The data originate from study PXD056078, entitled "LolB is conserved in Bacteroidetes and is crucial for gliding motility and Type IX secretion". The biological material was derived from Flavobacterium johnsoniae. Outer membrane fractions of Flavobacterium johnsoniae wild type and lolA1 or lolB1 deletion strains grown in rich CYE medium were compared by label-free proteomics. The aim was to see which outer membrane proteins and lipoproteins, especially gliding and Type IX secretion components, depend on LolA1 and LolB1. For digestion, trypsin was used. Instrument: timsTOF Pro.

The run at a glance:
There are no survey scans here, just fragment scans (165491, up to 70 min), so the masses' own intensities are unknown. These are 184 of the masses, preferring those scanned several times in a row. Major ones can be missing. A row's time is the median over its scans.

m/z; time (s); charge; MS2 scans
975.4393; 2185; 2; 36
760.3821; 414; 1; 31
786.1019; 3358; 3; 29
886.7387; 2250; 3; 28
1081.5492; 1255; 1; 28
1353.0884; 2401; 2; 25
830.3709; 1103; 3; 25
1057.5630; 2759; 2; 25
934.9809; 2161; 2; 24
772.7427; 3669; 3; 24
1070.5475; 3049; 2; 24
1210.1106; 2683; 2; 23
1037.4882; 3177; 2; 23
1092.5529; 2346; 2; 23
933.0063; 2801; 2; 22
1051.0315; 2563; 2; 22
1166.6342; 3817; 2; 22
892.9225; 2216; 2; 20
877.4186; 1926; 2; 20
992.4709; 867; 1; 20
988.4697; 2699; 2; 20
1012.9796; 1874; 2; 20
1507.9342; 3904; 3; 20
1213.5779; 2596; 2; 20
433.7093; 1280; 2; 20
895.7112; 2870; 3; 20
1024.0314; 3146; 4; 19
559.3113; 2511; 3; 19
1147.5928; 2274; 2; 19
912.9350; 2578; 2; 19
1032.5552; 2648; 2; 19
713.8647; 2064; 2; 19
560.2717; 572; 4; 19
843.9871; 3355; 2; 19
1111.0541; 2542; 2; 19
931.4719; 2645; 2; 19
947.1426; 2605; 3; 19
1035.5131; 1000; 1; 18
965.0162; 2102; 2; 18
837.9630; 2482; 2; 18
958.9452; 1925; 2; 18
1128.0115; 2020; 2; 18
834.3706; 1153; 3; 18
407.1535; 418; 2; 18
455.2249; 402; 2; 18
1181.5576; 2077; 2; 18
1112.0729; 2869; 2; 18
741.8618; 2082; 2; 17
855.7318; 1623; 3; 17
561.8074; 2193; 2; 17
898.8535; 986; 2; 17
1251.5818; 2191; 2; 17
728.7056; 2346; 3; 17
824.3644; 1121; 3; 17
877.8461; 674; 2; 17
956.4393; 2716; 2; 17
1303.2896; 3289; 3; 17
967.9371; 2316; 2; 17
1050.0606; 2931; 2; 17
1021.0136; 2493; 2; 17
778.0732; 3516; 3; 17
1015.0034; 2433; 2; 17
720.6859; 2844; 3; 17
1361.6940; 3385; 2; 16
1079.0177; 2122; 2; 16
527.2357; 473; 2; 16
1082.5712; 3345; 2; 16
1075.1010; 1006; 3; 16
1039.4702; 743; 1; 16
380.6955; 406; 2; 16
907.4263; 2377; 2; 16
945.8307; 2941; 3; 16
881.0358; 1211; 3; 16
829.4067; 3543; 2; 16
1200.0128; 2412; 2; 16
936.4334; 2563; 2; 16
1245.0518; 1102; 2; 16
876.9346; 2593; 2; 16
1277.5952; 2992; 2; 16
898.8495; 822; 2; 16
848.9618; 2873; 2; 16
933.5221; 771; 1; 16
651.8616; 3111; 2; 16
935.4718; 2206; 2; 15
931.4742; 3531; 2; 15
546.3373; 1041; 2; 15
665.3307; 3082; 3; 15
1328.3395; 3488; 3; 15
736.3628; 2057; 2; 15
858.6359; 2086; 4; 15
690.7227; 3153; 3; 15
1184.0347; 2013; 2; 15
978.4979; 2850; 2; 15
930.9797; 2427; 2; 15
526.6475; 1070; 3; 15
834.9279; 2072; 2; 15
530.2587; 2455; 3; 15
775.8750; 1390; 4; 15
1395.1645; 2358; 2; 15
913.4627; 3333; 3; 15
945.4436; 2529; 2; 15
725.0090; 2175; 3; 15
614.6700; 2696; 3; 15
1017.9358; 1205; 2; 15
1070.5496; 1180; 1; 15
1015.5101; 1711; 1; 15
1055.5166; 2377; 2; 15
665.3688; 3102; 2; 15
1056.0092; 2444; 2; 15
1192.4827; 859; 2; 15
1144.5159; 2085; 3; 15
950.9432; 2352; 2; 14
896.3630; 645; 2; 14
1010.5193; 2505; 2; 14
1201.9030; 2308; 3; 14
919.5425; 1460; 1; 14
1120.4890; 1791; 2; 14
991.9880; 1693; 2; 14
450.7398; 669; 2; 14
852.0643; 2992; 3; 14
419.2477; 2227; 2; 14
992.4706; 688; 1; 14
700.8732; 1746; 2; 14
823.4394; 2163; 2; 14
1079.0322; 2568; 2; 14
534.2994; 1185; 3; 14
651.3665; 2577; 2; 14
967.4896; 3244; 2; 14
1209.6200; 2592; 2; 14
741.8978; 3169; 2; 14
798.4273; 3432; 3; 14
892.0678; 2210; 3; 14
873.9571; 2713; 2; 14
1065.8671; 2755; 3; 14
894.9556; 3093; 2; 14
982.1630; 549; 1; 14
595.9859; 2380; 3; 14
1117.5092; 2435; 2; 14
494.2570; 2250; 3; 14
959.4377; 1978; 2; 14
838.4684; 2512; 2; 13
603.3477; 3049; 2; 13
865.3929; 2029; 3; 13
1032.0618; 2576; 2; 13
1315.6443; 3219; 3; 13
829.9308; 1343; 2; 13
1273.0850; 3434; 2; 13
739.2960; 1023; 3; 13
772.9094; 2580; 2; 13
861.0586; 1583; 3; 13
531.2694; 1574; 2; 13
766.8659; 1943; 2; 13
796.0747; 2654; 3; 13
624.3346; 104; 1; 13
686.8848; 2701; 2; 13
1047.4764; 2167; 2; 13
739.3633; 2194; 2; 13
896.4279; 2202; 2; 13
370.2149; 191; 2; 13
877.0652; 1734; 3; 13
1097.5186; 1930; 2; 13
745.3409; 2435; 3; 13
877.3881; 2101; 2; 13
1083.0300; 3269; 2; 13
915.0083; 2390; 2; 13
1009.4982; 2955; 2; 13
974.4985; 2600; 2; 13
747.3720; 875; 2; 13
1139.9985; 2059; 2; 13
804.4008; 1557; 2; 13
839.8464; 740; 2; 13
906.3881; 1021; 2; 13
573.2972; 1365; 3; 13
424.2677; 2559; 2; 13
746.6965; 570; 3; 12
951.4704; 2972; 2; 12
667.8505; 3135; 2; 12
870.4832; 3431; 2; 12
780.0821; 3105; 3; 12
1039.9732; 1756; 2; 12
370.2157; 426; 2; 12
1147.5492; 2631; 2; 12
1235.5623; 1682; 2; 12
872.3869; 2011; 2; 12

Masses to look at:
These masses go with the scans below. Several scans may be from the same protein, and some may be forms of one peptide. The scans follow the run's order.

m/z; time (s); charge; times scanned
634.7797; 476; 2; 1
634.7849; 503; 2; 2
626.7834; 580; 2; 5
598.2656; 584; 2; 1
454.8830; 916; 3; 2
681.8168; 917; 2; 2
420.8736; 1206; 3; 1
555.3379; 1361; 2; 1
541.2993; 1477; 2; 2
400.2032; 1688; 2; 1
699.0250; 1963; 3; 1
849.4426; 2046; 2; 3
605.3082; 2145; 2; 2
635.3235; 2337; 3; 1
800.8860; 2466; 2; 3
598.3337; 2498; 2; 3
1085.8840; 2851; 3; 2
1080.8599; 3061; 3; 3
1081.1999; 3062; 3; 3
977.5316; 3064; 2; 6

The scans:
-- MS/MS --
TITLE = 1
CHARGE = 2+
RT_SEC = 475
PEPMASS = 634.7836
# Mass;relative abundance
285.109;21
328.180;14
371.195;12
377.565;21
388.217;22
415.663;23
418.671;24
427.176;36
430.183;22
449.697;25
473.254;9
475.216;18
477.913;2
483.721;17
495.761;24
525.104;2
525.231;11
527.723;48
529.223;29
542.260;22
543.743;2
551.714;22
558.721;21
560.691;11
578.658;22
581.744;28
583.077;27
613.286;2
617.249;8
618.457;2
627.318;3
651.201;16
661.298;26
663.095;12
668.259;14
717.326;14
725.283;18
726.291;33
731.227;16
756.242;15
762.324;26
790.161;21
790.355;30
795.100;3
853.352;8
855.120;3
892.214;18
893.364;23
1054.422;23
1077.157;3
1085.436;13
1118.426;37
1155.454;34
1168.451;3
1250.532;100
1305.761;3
Ion assignments: y8-NH3++ (418.67), y8++ (427.18), y10++ (527.72), y6 (668.26), y7 (725.28), y8 (853.35), y10 (1054.42), y11 (1155.45)
Peptide: ITNSQGDM[+15.9949]GSSR, 0.90
From: SusC-like TonB-dependent receptor (Fjoh_4500, A5FBC3)

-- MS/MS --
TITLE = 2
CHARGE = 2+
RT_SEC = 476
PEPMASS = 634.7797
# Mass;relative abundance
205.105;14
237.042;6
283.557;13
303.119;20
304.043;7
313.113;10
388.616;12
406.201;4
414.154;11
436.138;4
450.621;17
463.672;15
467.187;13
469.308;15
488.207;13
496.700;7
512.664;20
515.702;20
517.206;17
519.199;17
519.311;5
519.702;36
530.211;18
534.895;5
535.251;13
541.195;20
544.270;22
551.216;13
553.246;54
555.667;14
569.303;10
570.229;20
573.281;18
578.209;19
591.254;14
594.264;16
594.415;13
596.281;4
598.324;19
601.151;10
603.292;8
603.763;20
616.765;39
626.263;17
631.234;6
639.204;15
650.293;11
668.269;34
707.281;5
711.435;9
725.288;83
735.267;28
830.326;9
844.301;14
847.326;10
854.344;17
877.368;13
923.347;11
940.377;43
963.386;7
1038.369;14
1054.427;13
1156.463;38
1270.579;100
Same precursor as scan 1 and at about the same time. The peaks in common include scan 1's y6, y7 and y10.
Ion assignments: y4 (406.20), y10-NH3++ (519.20), b5 (544.27), y5 (553.25), precursor-NH3++ (626.26), y6 (668.27), y7-H2O (707.28), y7 (725.29), y9-NH3 (923.35), y9 (940.38), y10 (1054.43)
Peptide: ITNSQGDM[+15.9949]GSSR, 0.99
From: SusC-like TonB-dependent receptor (Fjoh_4500, A5FBC3)

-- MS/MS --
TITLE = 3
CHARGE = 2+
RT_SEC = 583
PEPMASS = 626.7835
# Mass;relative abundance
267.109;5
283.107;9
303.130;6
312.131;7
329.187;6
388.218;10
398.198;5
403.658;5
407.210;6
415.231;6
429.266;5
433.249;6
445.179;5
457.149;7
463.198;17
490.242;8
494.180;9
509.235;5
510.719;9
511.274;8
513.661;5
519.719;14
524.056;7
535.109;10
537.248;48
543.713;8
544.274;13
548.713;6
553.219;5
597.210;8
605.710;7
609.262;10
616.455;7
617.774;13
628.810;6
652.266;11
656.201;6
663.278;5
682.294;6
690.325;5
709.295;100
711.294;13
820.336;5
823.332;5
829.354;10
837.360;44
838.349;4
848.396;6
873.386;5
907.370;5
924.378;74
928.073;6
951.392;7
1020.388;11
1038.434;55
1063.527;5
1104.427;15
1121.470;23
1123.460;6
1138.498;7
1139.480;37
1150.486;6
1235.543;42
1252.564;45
Against scan 2, this peptide measures about 15.99 Da lighter. Recurring here: that scan's b5. Moved by the same mass: scan 2's y5 to 537.25, y6 to 652.27, y7 to 709.30, y9 to 924.38, y10 to 1038.43.
Ion assignments: internal TNS (303.13), b3 (329.19), y10-H2O++ (510.72), y10++ (519.72), y5 (537.25), b5 (544.27), precursor-H2O++ (617.77), y6 (652.27), y7 (709.30), y8-NH3 (820.34), b8-H2O (829.35), y8 (837.36), y9-NH3 (907.37), y9 (924.38), y10 (1038.43), y11-H2O (1121.47), y11 (1139.48), precursor (1252.56)
Peptide: ITNSQGDMGSSR, 0.99
From: SusC-like TonB-dependent receptor (Fjoh_4500, A5FBC3)

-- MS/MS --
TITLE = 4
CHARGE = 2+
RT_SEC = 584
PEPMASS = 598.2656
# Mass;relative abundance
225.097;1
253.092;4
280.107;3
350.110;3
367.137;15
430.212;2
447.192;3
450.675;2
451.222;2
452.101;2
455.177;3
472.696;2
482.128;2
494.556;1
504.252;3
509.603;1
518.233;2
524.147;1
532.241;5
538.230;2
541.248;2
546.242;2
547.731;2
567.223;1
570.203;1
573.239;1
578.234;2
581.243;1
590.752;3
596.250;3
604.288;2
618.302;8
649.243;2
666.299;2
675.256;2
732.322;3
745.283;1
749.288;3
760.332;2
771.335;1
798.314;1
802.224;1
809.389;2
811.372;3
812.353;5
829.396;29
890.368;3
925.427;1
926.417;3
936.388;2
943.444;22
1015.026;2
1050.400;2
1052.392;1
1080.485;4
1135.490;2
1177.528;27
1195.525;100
Ion assignments: a2 (225.10), b2 (253.09), b3-NH3 (350.11), b3 (367.14), y3-NH3 (430.21), y4 (504.25), y9-NH3++ (532.24), b5 (578.23), y5 (618.30), b6-NH3 (675.26), b7 (749.29), y7-NH3 (812.35), y7 (829.40), y8-NH3 (926.42), y8 (943.44), y9 (1080.49), precursor (1195.53)
Peptide: DHNPNNGWNK, 0.99
From: Membrane protein involved in aromatic hydrocarbon degradation (Fjoh_4941, A5FA29)

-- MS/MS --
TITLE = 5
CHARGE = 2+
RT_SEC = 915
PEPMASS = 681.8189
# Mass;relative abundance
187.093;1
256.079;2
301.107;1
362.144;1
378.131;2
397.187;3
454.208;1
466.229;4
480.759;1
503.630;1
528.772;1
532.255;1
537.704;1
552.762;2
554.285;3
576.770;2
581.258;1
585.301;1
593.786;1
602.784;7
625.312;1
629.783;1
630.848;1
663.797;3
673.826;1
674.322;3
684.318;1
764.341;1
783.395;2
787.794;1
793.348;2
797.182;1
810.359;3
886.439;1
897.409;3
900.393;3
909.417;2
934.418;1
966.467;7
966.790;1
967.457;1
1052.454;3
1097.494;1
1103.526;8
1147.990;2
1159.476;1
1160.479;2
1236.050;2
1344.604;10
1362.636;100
Ion assignments: internal DFD (378.13), b4 (397.19), b5 (454.21), y4 (466.23), y5 (581.26), y11-H2O++ (593.79), y11++ (602.78), y7-NH3 (793.35), y7 (810.36), b9 (897.41), y8 (909.42), y9 (966.47), y10 (1103.53), precursor (1362.64)
Peptide: GTTHGVQTDFDGK, 0.99
From: SusC-like TonB-dependent receptor (Fjoh_4500, A5FBC3)

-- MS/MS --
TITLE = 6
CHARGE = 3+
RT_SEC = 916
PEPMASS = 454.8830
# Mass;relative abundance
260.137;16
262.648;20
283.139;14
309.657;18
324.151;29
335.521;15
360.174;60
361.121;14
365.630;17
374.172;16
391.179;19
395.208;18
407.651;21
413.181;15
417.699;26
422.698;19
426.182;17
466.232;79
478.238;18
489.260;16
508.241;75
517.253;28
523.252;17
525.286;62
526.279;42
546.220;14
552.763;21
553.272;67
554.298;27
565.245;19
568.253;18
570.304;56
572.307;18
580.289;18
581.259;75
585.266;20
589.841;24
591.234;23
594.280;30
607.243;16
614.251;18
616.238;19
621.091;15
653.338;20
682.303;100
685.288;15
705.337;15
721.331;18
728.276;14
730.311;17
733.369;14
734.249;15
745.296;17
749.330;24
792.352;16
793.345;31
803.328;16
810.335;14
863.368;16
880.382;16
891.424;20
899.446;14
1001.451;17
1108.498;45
Ion assignments: y4 (466.23), b6 (553.27), y5 (581.26), y11-NH3++ (594.28), y6 (682.30), y7-H2O (792.35), y7-NH3 (793.35), b9-NH3 (880.38), y8-H2O (891.42)
Peptide: GTTHGVQTDFDGK, 0.90
From: SusC-like TonB-dependent receptor (Fjoh_4500, A5FBC3)

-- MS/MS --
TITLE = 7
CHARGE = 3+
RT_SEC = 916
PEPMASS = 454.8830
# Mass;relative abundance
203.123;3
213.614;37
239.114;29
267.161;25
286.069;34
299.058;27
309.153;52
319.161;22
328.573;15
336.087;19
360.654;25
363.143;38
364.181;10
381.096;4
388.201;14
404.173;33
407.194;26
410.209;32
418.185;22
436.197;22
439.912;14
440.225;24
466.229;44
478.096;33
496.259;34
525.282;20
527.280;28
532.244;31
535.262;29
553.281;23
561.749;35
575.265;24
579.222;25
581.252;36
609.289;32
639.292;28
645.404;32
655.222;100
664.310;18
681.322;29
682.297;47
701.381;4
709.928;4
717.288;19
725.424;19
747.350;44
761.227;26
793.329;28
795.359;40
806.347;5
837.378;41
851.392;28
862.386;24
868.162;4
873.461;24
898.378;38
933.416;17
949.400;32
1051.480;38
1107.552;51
Same precursor as scan 6 and at about the same time. The peaks in common include that scan's b6, y4, y5 and y6.
Ion assignments: y3 (319.16), b5-H2O (436.20), y4 (466.23), b6-H2O (535.26), b6 (553.28), y5 (581.25), b7-NH3 (664.31), b7 (681.32), y6 (682.30), y7-NH3 (793.33)
Peptide: GTTHGVQTDFDGK, 0.90
From: SusC-like TonB-dependent receptor (Fjoh_4500, A5FBC3)

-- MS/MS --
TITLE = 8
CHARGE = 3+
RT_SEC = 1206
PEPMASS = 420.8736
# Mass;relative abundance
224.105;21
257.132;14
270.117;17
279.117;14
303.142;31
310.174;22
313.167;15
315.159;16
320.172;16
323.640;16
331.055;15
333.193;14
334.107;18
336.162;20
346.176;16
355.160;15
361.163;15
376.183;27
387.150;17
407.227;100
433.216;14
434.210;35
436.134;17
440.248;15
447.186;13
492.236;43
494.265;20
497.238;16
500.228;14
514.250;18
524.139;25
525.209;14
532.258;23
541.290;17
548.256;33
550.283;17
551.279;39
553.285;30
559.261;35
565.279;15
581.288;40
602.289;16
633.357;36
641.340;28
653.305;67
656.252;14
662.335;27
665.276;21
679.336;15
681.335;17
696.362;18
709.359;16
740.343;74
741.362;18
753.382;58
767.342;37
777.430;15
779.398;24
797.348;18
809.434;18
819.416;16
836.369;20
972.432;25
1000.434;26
Ion assignments: y2 (310.17), y3 (407.23), internal RFE (433.22), b4 (434.21), y5 (551.28), y10++ (602.29), b7 (767.34), b8-H2O (836.37)
Peptide: GGYRFEGSPYK, 0.99
From: Membrane protein involved in aromatic hydrocarbon degradation (Fjoh_4941, A5FA29)

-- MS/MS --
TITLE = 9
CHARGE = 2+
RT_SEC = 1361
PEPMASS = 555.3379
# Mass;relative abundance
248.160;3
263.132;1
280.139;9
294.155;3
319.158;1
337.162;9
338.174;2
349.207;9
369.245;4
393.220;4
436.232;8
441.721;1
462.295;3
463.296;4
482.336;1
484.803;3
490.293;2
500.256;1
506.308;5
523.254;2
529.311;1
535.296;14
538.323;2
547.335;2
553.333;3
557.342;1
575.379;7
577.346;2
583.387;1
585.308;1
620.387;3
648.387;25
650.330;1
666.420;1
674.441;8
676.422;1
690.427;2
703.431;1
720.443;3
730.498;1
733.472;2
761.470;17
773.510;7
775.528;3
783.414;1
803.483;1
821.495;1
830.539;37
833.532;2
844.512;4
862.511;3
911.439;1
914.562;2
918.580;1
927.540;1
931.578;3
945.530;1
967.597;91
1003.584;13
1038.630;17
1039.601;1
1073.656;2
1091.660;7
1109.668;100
Ion assignments: y2 (248.16), b3 (280.14), internal HGV (294.16), b4 (337.16), y3 (349.21), b5 (436.23), y4 (462.30), b6 (535.30), y5 (575.38), a7 (620.39), b7 (648.39), y6 (674.44), a8 (733.47), b8 (761.47), y7 (773.51), y8 (830.54), b9-H2O (844.51), b9 (862.51), y9 (967.60), y10 (1038.63), precursor (1109.67)
Peptide: AAHGVVLITTK, 0.99
From: SusC-like TonB-dependent receptor (Fjoh_4500, A5FBC3)

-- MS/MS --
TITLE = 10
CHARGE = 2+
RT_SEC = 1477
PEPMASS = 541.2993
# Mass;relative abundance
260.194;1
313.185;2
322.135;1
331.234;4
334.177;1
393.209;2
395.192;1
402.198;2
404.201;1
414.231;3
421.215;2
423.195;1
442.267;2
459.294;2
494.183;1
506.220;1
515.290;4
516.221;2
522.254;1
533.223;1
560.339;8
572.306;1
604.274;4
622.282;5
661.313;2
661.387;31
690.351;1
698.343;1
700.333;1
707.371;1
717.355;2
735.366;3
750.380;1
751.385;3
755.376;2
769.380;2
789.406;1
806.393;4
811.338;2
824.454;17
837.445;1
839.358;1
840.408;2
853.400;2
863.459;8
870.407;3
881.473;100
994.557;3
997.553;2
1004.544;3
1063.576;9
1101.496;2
Ion assignments: y2 (260.19), internal QAL (313.19), y3 (331.23), internal LGY (334.18), internal TTQA (402.20), b4 (421.22), y4-NH3 (442.27), y4 (459.29), b5 (522.25), y5 (560.34), y6 (661.39), y7 (824.45), y8-H2O (863.46), y8 (881.47), y9 (994.56)
Peptide: SLGYTTQALK, 0.99
From: SusC-like TonB-dependent receptor (Fjoh_4500, A5FBC3)

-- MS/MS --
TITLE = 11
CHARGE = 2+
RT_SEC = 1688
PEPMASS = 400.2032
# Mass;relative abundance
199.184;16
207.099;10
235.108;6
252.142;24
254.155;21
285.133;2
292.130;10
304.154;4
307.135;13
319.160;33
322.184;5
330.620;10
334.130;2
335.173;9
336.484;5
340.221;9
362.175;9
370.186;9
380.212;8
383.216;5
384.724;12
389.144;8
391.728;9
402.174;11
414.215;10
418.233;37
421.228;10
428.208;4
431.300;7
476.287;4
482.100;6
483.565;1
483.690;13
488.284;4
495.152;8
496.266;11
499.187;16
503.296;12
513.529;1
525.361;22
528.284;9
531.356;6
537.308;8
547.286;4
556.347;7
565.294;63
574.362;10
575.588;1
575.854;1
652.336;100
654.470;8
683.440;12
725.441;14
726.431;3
Ion assignments: b2 (235.11), y3 (319.16), y4 (418.23), y5-H2O (547.29), y5 (565.29), y6 (652.34)
Peptide: FSFVDGK, 0.98
From: SusC-like TonB-dependent receptor (Fjoh_4500, A5FBC3)

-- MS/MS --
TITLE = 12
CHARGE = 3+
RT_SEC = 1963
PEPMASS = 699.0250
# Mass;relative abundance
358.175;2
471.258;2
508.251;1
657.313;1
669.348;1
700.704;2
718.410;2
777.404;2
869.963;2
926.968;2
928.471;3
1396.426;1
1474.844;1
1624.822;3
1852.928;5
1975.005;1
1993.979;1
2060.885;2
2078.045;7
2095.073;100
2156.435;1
Ion assignments: b3 (358.18), b4 (471.26), b9++ (508.25), b6 (657.31), y12++ (669.35), y7 (718.41), y14++ (777.40), y17++ (926.97), y15 (1624.82), y17 (1852.93), precursor (2095.07)
Peptide: NKDIADTKETNFLNSLSGK, 0.90
From: SusC-like TonB-dependent receptor (Fjoh_4500, A5FBC3)

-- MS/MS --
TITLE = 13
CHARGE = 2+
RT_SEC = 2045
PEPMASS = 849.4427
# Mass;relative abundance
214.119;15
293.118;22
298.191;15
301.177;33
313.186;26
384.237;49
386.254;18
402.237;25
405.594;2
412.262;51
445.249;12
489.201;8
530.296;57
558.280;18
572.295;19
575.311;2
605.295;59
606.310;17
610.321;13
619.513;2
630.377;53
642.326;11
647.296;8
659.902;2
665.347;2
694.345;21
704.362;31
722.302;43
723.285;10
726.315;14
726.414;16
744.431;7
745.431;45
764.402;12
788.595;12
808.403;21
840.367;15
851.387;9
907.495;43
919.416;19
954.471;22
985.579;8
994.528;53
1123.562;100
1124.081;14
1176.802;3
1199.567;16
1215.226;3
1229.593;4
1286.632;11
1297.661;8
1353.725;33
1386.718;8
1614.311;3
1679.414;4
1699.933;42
Ion assignments: b3 (313.19), y4 (402.24), b4 (412.26), y8-H2O++ (445.25), y5 (530.30), b5 (575.31), b6 (704.36), y7-H2O (726.41), y7 (744.43), y8 (907.50), b8 (954.47), y9 (994.53), y10 (1123.56), y11 (1286.63)
Peptide: VVNVYESYTLQTPGK, 0.99
From: Membrane protein involved in aromatic hydrocarbon degradation (Fjoh_4941, A5FA29)

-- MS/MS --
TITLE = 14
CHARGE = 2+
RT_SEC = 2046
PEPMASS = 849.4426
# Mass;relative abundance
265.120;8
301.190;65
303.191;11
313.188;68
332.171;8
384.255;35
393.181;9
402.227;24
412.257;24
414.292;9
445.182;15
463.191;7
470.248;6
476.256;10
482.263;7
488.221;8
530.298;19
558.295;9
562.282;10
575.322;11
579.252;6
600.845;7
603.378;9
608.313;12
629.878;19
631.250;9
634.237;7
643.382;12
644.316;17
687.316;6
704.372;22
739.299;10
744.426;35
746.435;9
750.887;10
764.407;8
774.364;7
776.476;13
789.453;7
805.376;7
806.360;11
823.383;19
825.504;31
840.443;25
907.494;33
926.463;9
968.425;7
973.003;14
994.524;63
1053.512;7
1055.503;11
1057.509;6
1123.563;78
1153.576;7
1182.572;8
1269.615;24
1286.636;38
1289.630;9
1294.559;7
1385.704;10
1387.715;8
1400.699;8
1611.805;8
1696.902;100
The same precursor as scan 13 and at about the same time. Shared peaks include that scan's b5, b6, y5, y7, y8, y9, y10 and y11.
Ion assignments: internal YT (265.12), y3 (301.19), b3 (313.19), b4 (412.26), internal VNVY (476.26), y5 (530.30), b5-NH3 (558.30), y10++ (562.28), b5 (575.32), y6 (643.38), b6 (704.37), y7 (744.43), b7-NH3 (774.36), precursor-H2O++ (840.44), y8 (907.49), y9 (994.52), b9 (1055.50), y10 (1123.56), y11-NH3 (1269.62), y11 (1286.64), y12 (1385.70)
Peptide: VVNVYESYTLQTPGK, 0.99
From: Membrane protein involved in aromatic hydrocarbon degradation (Fjoh_4941, A5FA29)

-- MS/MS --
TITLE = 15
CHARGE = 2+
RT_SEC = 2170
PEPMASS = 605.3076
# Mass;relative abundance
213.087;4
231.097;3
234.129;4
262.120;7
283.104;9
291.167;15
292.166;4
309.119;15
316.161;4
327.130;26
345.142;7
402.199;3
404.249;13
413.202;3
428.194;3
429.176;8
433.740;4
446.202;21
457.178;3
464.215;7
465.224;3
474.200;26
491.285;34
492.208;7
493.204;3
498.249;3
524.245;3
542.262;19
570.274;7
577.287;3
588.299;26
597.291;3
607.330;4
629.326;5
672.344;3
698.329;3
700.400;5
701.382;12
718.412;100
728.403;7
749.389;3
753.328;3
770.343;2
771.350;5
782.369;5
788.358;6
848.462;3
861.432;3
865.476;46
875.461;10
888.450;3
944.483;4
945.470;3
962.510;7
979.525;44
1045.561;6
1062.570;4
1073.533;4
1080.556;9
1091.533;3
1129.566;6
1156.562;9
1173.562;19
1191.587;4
Ion assignments: b2-H2O (213.09), b2 (231.10), internal NF (262.12), y3 (291.17), b3-H2O (327.13), b3 (345.14), internal NSLS (402.20), y4 (404.25), a4 (464.22), b4-H2O (474.20), y5 (491.29), b4 (492.21), y6-NH3 (588.30), y7-H2O (700.40), y7-NH3 (701.38), y7 (718.41), b7-H2O (788.36), y8-NH3 (848.46), y8 (865.48), y9-NH3 (962.51), y9 (979.53), y10-H2O (1062.57), y10 (1080.56)
Peptide: ETNFLNSLSGK, 0.99
From: SusC-like TonB-dependent receptor (Fjoh_4500, A5FBC3)

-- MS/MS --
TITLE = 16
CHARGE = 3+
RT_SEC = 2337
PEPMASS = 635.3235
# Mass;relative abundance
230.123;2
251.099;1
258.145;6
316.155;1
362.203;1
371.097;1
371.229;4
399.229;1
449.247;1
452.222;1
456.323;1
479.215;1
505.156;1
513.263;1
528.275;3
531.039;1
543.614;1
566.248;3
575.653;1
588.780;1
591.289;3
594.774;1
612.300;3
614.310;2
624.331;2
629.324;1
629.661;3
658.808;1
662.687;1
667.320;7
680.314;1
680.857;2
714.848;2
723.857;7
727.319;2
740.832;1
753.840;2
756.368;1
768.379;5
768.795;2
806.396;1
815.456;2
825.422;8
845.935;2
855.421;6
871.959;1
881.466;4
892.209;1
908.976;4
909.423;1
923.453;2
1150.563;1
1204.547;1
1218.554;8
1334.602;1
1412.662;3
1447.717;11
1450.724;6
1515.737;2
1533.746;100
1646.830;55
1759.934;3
Ion assignments: b3 (258.15), y3 (362.20), b4 (371.23), internal SLDY (479.22), y9++ (528.28), y5 (612.30), precursor-H2O+++ (629.32), precursor-NH3+++ (629.66), y11-NH3++ (658.81), y11++ (667.32), y12-H2O++ (714.85), y12++ (723.86), y6 (727.32), y7 (855.42), y15-NH3++ (871.96), y16++ (908.98), y13-H2O (1515.74), y13 (1533.75), y14 (1646.83), y15 (1759.93)
Peptide: SGLISLDYSIKDYSNTK, 0.99
From: Membrane protein involved in aromatic hydrocarbon degradation (Fjoh_4941, A5FA29)

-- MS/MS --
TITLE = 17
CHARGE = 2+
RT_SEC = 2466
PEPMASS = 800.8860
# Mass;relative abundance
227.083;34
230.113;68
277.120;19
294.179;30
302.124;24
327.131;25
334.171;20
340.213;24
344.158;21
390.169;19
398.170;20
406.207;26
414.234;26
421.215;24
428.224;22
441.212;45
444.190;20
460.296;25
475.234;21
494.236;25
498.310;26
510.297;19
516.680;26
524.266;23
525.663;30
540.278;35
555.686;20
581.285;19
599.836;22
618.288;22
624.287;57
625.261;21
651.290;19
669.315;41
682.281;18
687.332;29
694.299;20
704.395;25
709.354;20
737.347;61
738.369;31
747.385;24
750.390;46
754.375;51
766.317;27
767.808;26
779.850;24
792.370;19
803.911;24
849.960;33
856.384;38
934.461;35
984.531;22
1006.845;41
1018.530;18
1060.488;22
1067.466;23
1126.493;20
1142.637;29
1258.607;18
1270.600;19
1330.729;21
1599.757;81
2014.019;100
Ion assignments: y2 (230.11), y3-NH3 (327.13), y3 (344.16), b5-NH3 (398.17), b6-H2O (494.24), b8-NH3 (737.35), b8 (754.38), precursor-NH3++ (792.37)
Peptide: QATGGPEIFENINPN, 0.60; another sequence or form, 0.40
From: Membrane protein involved in aromatic hydrocarbon degradation (Fjoh_4941, A5FA29), if the peptide is right

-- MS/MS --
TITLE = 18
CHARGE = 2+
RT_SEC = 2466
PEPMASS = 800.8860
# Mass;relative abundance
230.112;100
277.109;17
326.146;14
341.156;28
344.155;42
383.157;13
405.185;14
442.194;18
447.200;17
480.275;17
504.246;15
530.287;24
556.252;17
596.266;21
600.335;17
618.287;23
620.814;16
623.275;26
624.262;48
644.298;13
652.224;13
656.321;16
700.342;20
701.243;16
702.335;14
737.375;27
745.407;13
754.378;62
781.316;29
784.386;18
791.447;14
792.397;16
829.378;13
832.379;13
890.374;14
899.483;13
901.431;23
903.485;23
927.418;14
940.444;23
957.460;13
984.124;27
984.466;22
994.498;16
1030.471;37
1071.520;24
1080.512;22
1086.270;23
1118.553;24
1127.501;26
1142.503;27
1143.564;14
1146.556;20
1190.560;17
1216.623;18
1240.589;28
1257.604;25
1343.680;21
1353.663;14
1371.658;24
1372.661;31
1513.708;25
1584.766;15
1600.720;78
Ion assignments: y2 (230.11), y3-H2O (326.15), y3 (344.16), internal IFEN (504.25), b7-H2O (623.28), b7-NH3 (624.26), b8 (754.38), y7-H2O (829.38), b9 (901.43), b10 (1030.47), y9-H2O (1071.52), b11-NH3 (1127.50), b12-NH3 (1240.59), b12 (1257.60), b13-H2O (1353.66), b13 (1371.66), b13 isotope (1372.66)
Peptide: QATGGPEIFENINPN, 0.80; another sequence or form, 0.20
From: Membrane protein involved in aromatic hydrocarbon degradation (Fjoh_4941, A5FA29), if the peptide is right

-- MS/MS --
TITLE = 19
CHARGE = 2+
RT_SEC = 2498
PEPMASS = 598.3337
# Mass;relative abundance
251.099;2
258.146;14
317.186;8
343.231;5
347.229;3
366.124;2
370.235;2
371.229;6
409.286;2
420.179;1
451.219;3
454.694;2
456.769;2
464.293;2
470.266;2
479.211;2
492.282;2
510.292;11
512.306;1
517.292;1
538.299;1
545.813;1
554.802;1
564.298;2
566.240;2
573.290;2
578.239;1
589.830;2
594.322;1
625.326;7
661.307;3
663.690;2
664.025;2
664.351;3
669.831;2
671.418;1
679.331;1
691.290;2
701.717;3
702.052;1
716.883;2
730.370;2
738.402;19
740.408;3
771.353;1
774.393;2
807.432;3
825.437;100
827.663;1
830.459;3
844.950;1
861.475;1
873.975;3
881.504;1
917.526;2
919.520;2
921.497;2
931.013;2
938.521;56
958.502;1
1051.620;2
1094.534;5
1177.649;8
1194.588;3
Relative to scan 16, the neutral mass is about 708.30 Da lighter. The peaks in common include that scan's b3 and b4. Moved by the same mass: that scan's y13 to 825.44 (y7 here), y14 to 938.52 (y8 here), y15 to 1051.62 (y9 here).
Ion assignments: b3 (258.15), y3 (347.23), b4 (371.23), internal SLDY (479.21), y4-H2O (492.28), y4 (510.29), y10-H2O++ (545.81), y5 (625.33), y6 (738.40), y7-H2O (807.43), y7 (825.44), y8-NH3 (921.50), y8 (938.52), y9 (1051.62)
Peptide: SGLISLDYSIK, 0.99
From: Membrane protein involved in aromatic hydrocarbon degradation (Fjoh_4941, A5FA29)

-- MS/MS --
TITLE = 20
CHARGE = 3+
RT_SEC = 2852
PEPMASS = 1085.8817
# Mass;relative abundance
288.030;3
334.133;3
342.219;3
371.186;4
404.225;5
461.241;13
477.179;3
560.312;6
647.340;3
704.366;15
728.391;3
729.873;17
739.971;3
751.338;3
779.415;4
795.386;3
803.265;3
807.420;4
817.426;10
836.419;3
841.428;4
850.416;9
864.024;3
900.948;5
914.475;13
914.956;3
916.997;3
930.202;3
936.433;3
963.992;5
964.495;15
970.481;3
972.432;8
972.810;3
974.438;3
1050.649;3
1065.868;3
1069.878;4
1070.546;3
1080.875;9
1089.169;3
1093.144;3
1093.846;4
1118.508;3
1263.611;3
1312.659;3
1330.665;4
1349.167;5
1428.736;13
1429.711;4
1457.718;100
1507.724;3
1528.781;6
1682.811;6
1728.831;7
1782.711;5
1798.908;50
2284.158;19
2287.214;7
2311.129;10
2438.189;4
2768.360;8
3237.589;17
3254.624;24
Ion assignments: y4 (404.23), y5 (461.24), y6 (560.31), y7 (647.34), y8 (704.37), y17++ (807.42), y19++ (914.48), y20++ (963.99), b10 (972.43), y27++ (1349.17), b14 (1428.74), y15 (1457.72), b17-NH3 (1682.81), y18 (1728.83), b18 (1798.91), y23 (2284.16), b23 (2311.13), y28 (2768.36)
Peptide: GETSIAGNNQPLFVVDGVPVDNSQLGSVGGATR, 0.90
From: SusC-like TonB-dependent receptor (Fjoh_4500, A5FBC3)

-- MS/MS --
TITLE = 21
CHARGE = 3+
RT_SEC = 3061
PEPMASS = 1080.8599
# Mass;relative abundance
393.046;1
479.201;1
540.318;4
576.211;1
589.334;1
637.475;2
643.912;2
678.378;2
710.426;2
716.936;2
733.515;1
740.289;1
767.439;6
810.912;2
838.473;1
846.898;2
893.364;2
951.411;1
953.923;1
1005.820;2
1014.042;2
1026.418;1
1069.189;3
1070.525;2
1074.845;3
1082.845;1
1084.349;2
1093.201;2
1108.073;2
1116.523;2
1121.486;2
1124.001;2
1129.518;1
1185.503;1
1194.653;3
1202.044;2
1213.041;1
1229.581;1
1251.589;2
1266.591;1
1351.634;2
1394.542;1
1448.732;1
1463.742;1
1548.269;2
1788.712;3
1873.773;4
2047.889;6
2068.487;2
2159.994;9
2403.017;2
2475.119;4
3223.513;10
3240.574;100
Ion assignments: y4 (540.32), b5-NH3 (576.21), y6 (710.43), b6 (740.29), y7 (767.44), y8 (838.47), y18++ (1014.04), b9 (1026.42), precursor-H2O+++ (1074.85), y20++ (1108.07), b20-NH3++ (1129.52), b21++ (1202.04), b18 (2047.89)
Peptide: NNSNYFGTQTSDKENSFILNQAGAVFVFK, 0.90
From: Membrane protein involved in aromatic hydrocarbon degradation (Fjoh_4941, A5FA29)

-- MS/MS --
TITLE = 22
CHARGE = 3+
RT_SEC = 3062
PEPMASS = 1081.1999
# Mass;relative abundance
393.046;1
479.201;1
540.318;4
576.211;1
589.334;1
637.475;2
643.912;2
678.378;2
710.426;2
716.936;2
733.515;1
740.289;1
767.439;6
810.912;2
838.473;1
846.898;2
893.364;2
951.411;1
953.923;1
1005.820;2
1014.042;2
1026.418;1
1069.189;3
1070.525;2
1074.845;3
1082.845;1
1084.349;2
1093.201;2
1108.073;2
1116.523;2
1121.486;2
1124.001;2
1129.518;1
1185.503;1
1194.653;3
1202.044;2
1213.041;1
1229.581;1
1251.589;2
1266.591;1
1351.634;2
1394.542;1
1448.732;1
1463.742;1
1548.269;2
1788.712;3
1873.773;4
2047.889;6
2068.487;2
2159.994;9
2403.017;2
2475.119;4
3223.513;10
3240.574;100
Ion assignments: y4 (540.32), b5-NH3 (576.21), y6 (710.43), b6 (740.29), y7 (767.44), y8 (838.47), y18++ (1014.04), b9 (1026.42), precursor-H2O+++ (1074.85), y20++ (1108.07), b20-NH3++ (1129.52), b21++ (1202.04), b18 (2047.89)
Peptide: NNSNYFGTQTSDKENSFILNQAGAVFVFK as its M+1 isotope, 0.85; another sequence or form, 0.15
From: Membrane protein involved in aromatic hydrocarbon degradation (Fjoh_4941, A5FA29)

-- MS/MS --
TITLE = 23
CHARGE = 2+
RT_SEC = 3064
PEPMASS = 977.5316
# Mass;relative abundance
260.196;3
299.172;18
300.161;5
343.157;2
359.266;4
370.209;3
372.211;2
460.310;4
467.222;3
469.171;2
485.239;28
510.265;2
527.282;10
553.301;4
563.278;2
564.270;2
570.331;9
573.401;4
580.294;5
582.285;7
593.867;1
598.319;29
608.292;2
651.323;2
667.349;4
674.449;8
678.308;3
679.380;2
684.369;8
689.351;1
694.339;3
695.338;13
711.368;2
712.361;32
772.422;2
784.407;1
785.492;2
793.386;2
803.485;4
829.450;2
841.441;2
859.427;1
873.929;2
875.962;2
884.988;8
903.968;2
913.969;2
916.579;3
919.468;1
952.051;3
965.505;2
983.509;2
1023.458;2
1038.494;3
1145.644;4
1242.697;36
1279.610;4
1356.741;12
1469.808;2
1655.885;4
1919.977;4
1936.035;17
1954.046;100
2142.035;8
Ion assignments: y2 (260.20), b3 (299.17), y3 (359.27), b4 (370.21), y4 (460.31), b5-H2O (467.22), b5 (485.24), y5 (573.40), b6 (598.32), y6 (674.45), a7 (684.37), b7-H2O (694.34), b7-NH3 (695.34), b7 (712.36), y14-NH3++ (784.41), y7-H2O (785.49), y7 (803.49), y16++ (884.99), y8 (916.58), b10 (1038.49), y10 (1145.64), y11 (1242.70), y12 (1356.74), y13 (1469.81), y15 (1655.89), precursor (1954.05)
Peptide: NAIADLNPNDIETLTVLK, 0.99
From: SusC-like TonB-dependent receptor (Fjoh_4500, A5FBC3)

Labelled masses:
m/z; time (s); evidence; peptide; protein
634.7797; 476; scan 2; ITNSQGDM[+15.9949]GSSR; SusC-like TonB-dependent receptor (A5FBC3)
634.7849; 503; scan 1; ITNSQGDM[+15.9949]GSSR; SusC-like TonB-dependent receptor (A5FBC3)
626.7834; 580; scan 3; ITNSQGDMGSSR; SusC-like TonB-dependent receptor (A5FBC3)
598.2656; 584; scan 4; DHNPNNGWNK; Membrane protein involved in aromatic hydrocarbon degradation (A5FA29)
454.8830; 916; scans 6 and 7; GTTHGVQTDFDGK; SusC-like TonB-dependent receptor (A5FBC3)
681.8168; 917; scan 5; GTTHGVQTDFDGK; SusC-like TonB-dependent receptor (A5FBC3)
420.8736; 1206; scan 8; GGYRFEGSPYK; Membrane protein involved in aromatic hydrocarbon degradation (A5FA29)
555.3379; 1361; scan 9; AAHGVVLITTK; SusC-like TonB-dependent receptor (A5FBC3)
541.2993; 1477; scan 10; SLGYTTQALK; SusC-like TonB-dependent receptor (A5FBC3)
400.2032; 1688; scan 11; FSFVDGK; SusC-like TonB-dependent receptor (A5FBC3)
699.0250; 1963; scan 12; NKDIADTKETNFLNSLSGK; SusC-like TonB-dependent receptor (A5FBC3)
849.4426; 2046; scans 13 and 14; VVNVYESYTLQTPGK; Membrane protein involved in aromatic hydrocarbon degradation (A5FA29)
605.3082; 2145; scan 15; ETNFLNSLSGK; SusC-like TonB-dependent receptor (A5FBC3)
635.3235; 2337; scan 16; SGLISLDYSIKDYSNTK; Membrane protein involved in aromatic hydrocarbon degradation (A5FA29)
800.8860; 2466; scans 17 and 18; QATGGPEIFENINPN (uncertain); Membrane protein involved in aromatic hydrocarbon degradation (A5FA29), if the peptide is right
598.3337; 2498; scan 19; SGLISLDYSIK; Membrane protein involved in aromatic hydrocarbon degradation (A5FA29)
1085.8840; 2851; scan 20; GETSIAGNNQPLFVVDGVPVDNSQLGSVGGATR; SusC-like TonB-dependent receptor (A5FBC3)
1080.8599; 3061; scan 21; NNSNYFGTQTSDKENSFILNQAGAVFVFK; Membrane protein involved in aromatic hydrocarbon degradation (A5FA29)
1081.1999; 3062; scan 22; NNSNYFGTQTSDKENSFILNQAGAVFVFK as its M+1 isotope; Membrane protein involved in aromatic hydrocarbon degradation (A5FA29)
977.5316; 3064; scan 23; NAIADLNPNDIETLTVLK; SusC-like TonB-dependent receptor (A5FBC3)

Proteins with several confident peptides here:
- Scans 1, 2, 3, 5, 6, 7, 9, 10, 11, 12, 15, 20 and 23: 9 peptides of SusC-like TonB-dependent receptor (Fjoh_4500, A5FBC3). These scans cover residues 55-67, 126-154, 160-171, 176-208, 212-229, 241-251 and 290-296 of its 1058 residues.
- Scans 4, 8, 13, 14, 16, 19, 21 and 22: 6 peptides of Membrane protein involved in aromatic hydrocarbon degradation (Fjoh_4941, A5FA29). These scans cover residues 82-120, 343-357, 369-385 and 426-436 of its 501 residues. Scans 17 and 18 may belong here too.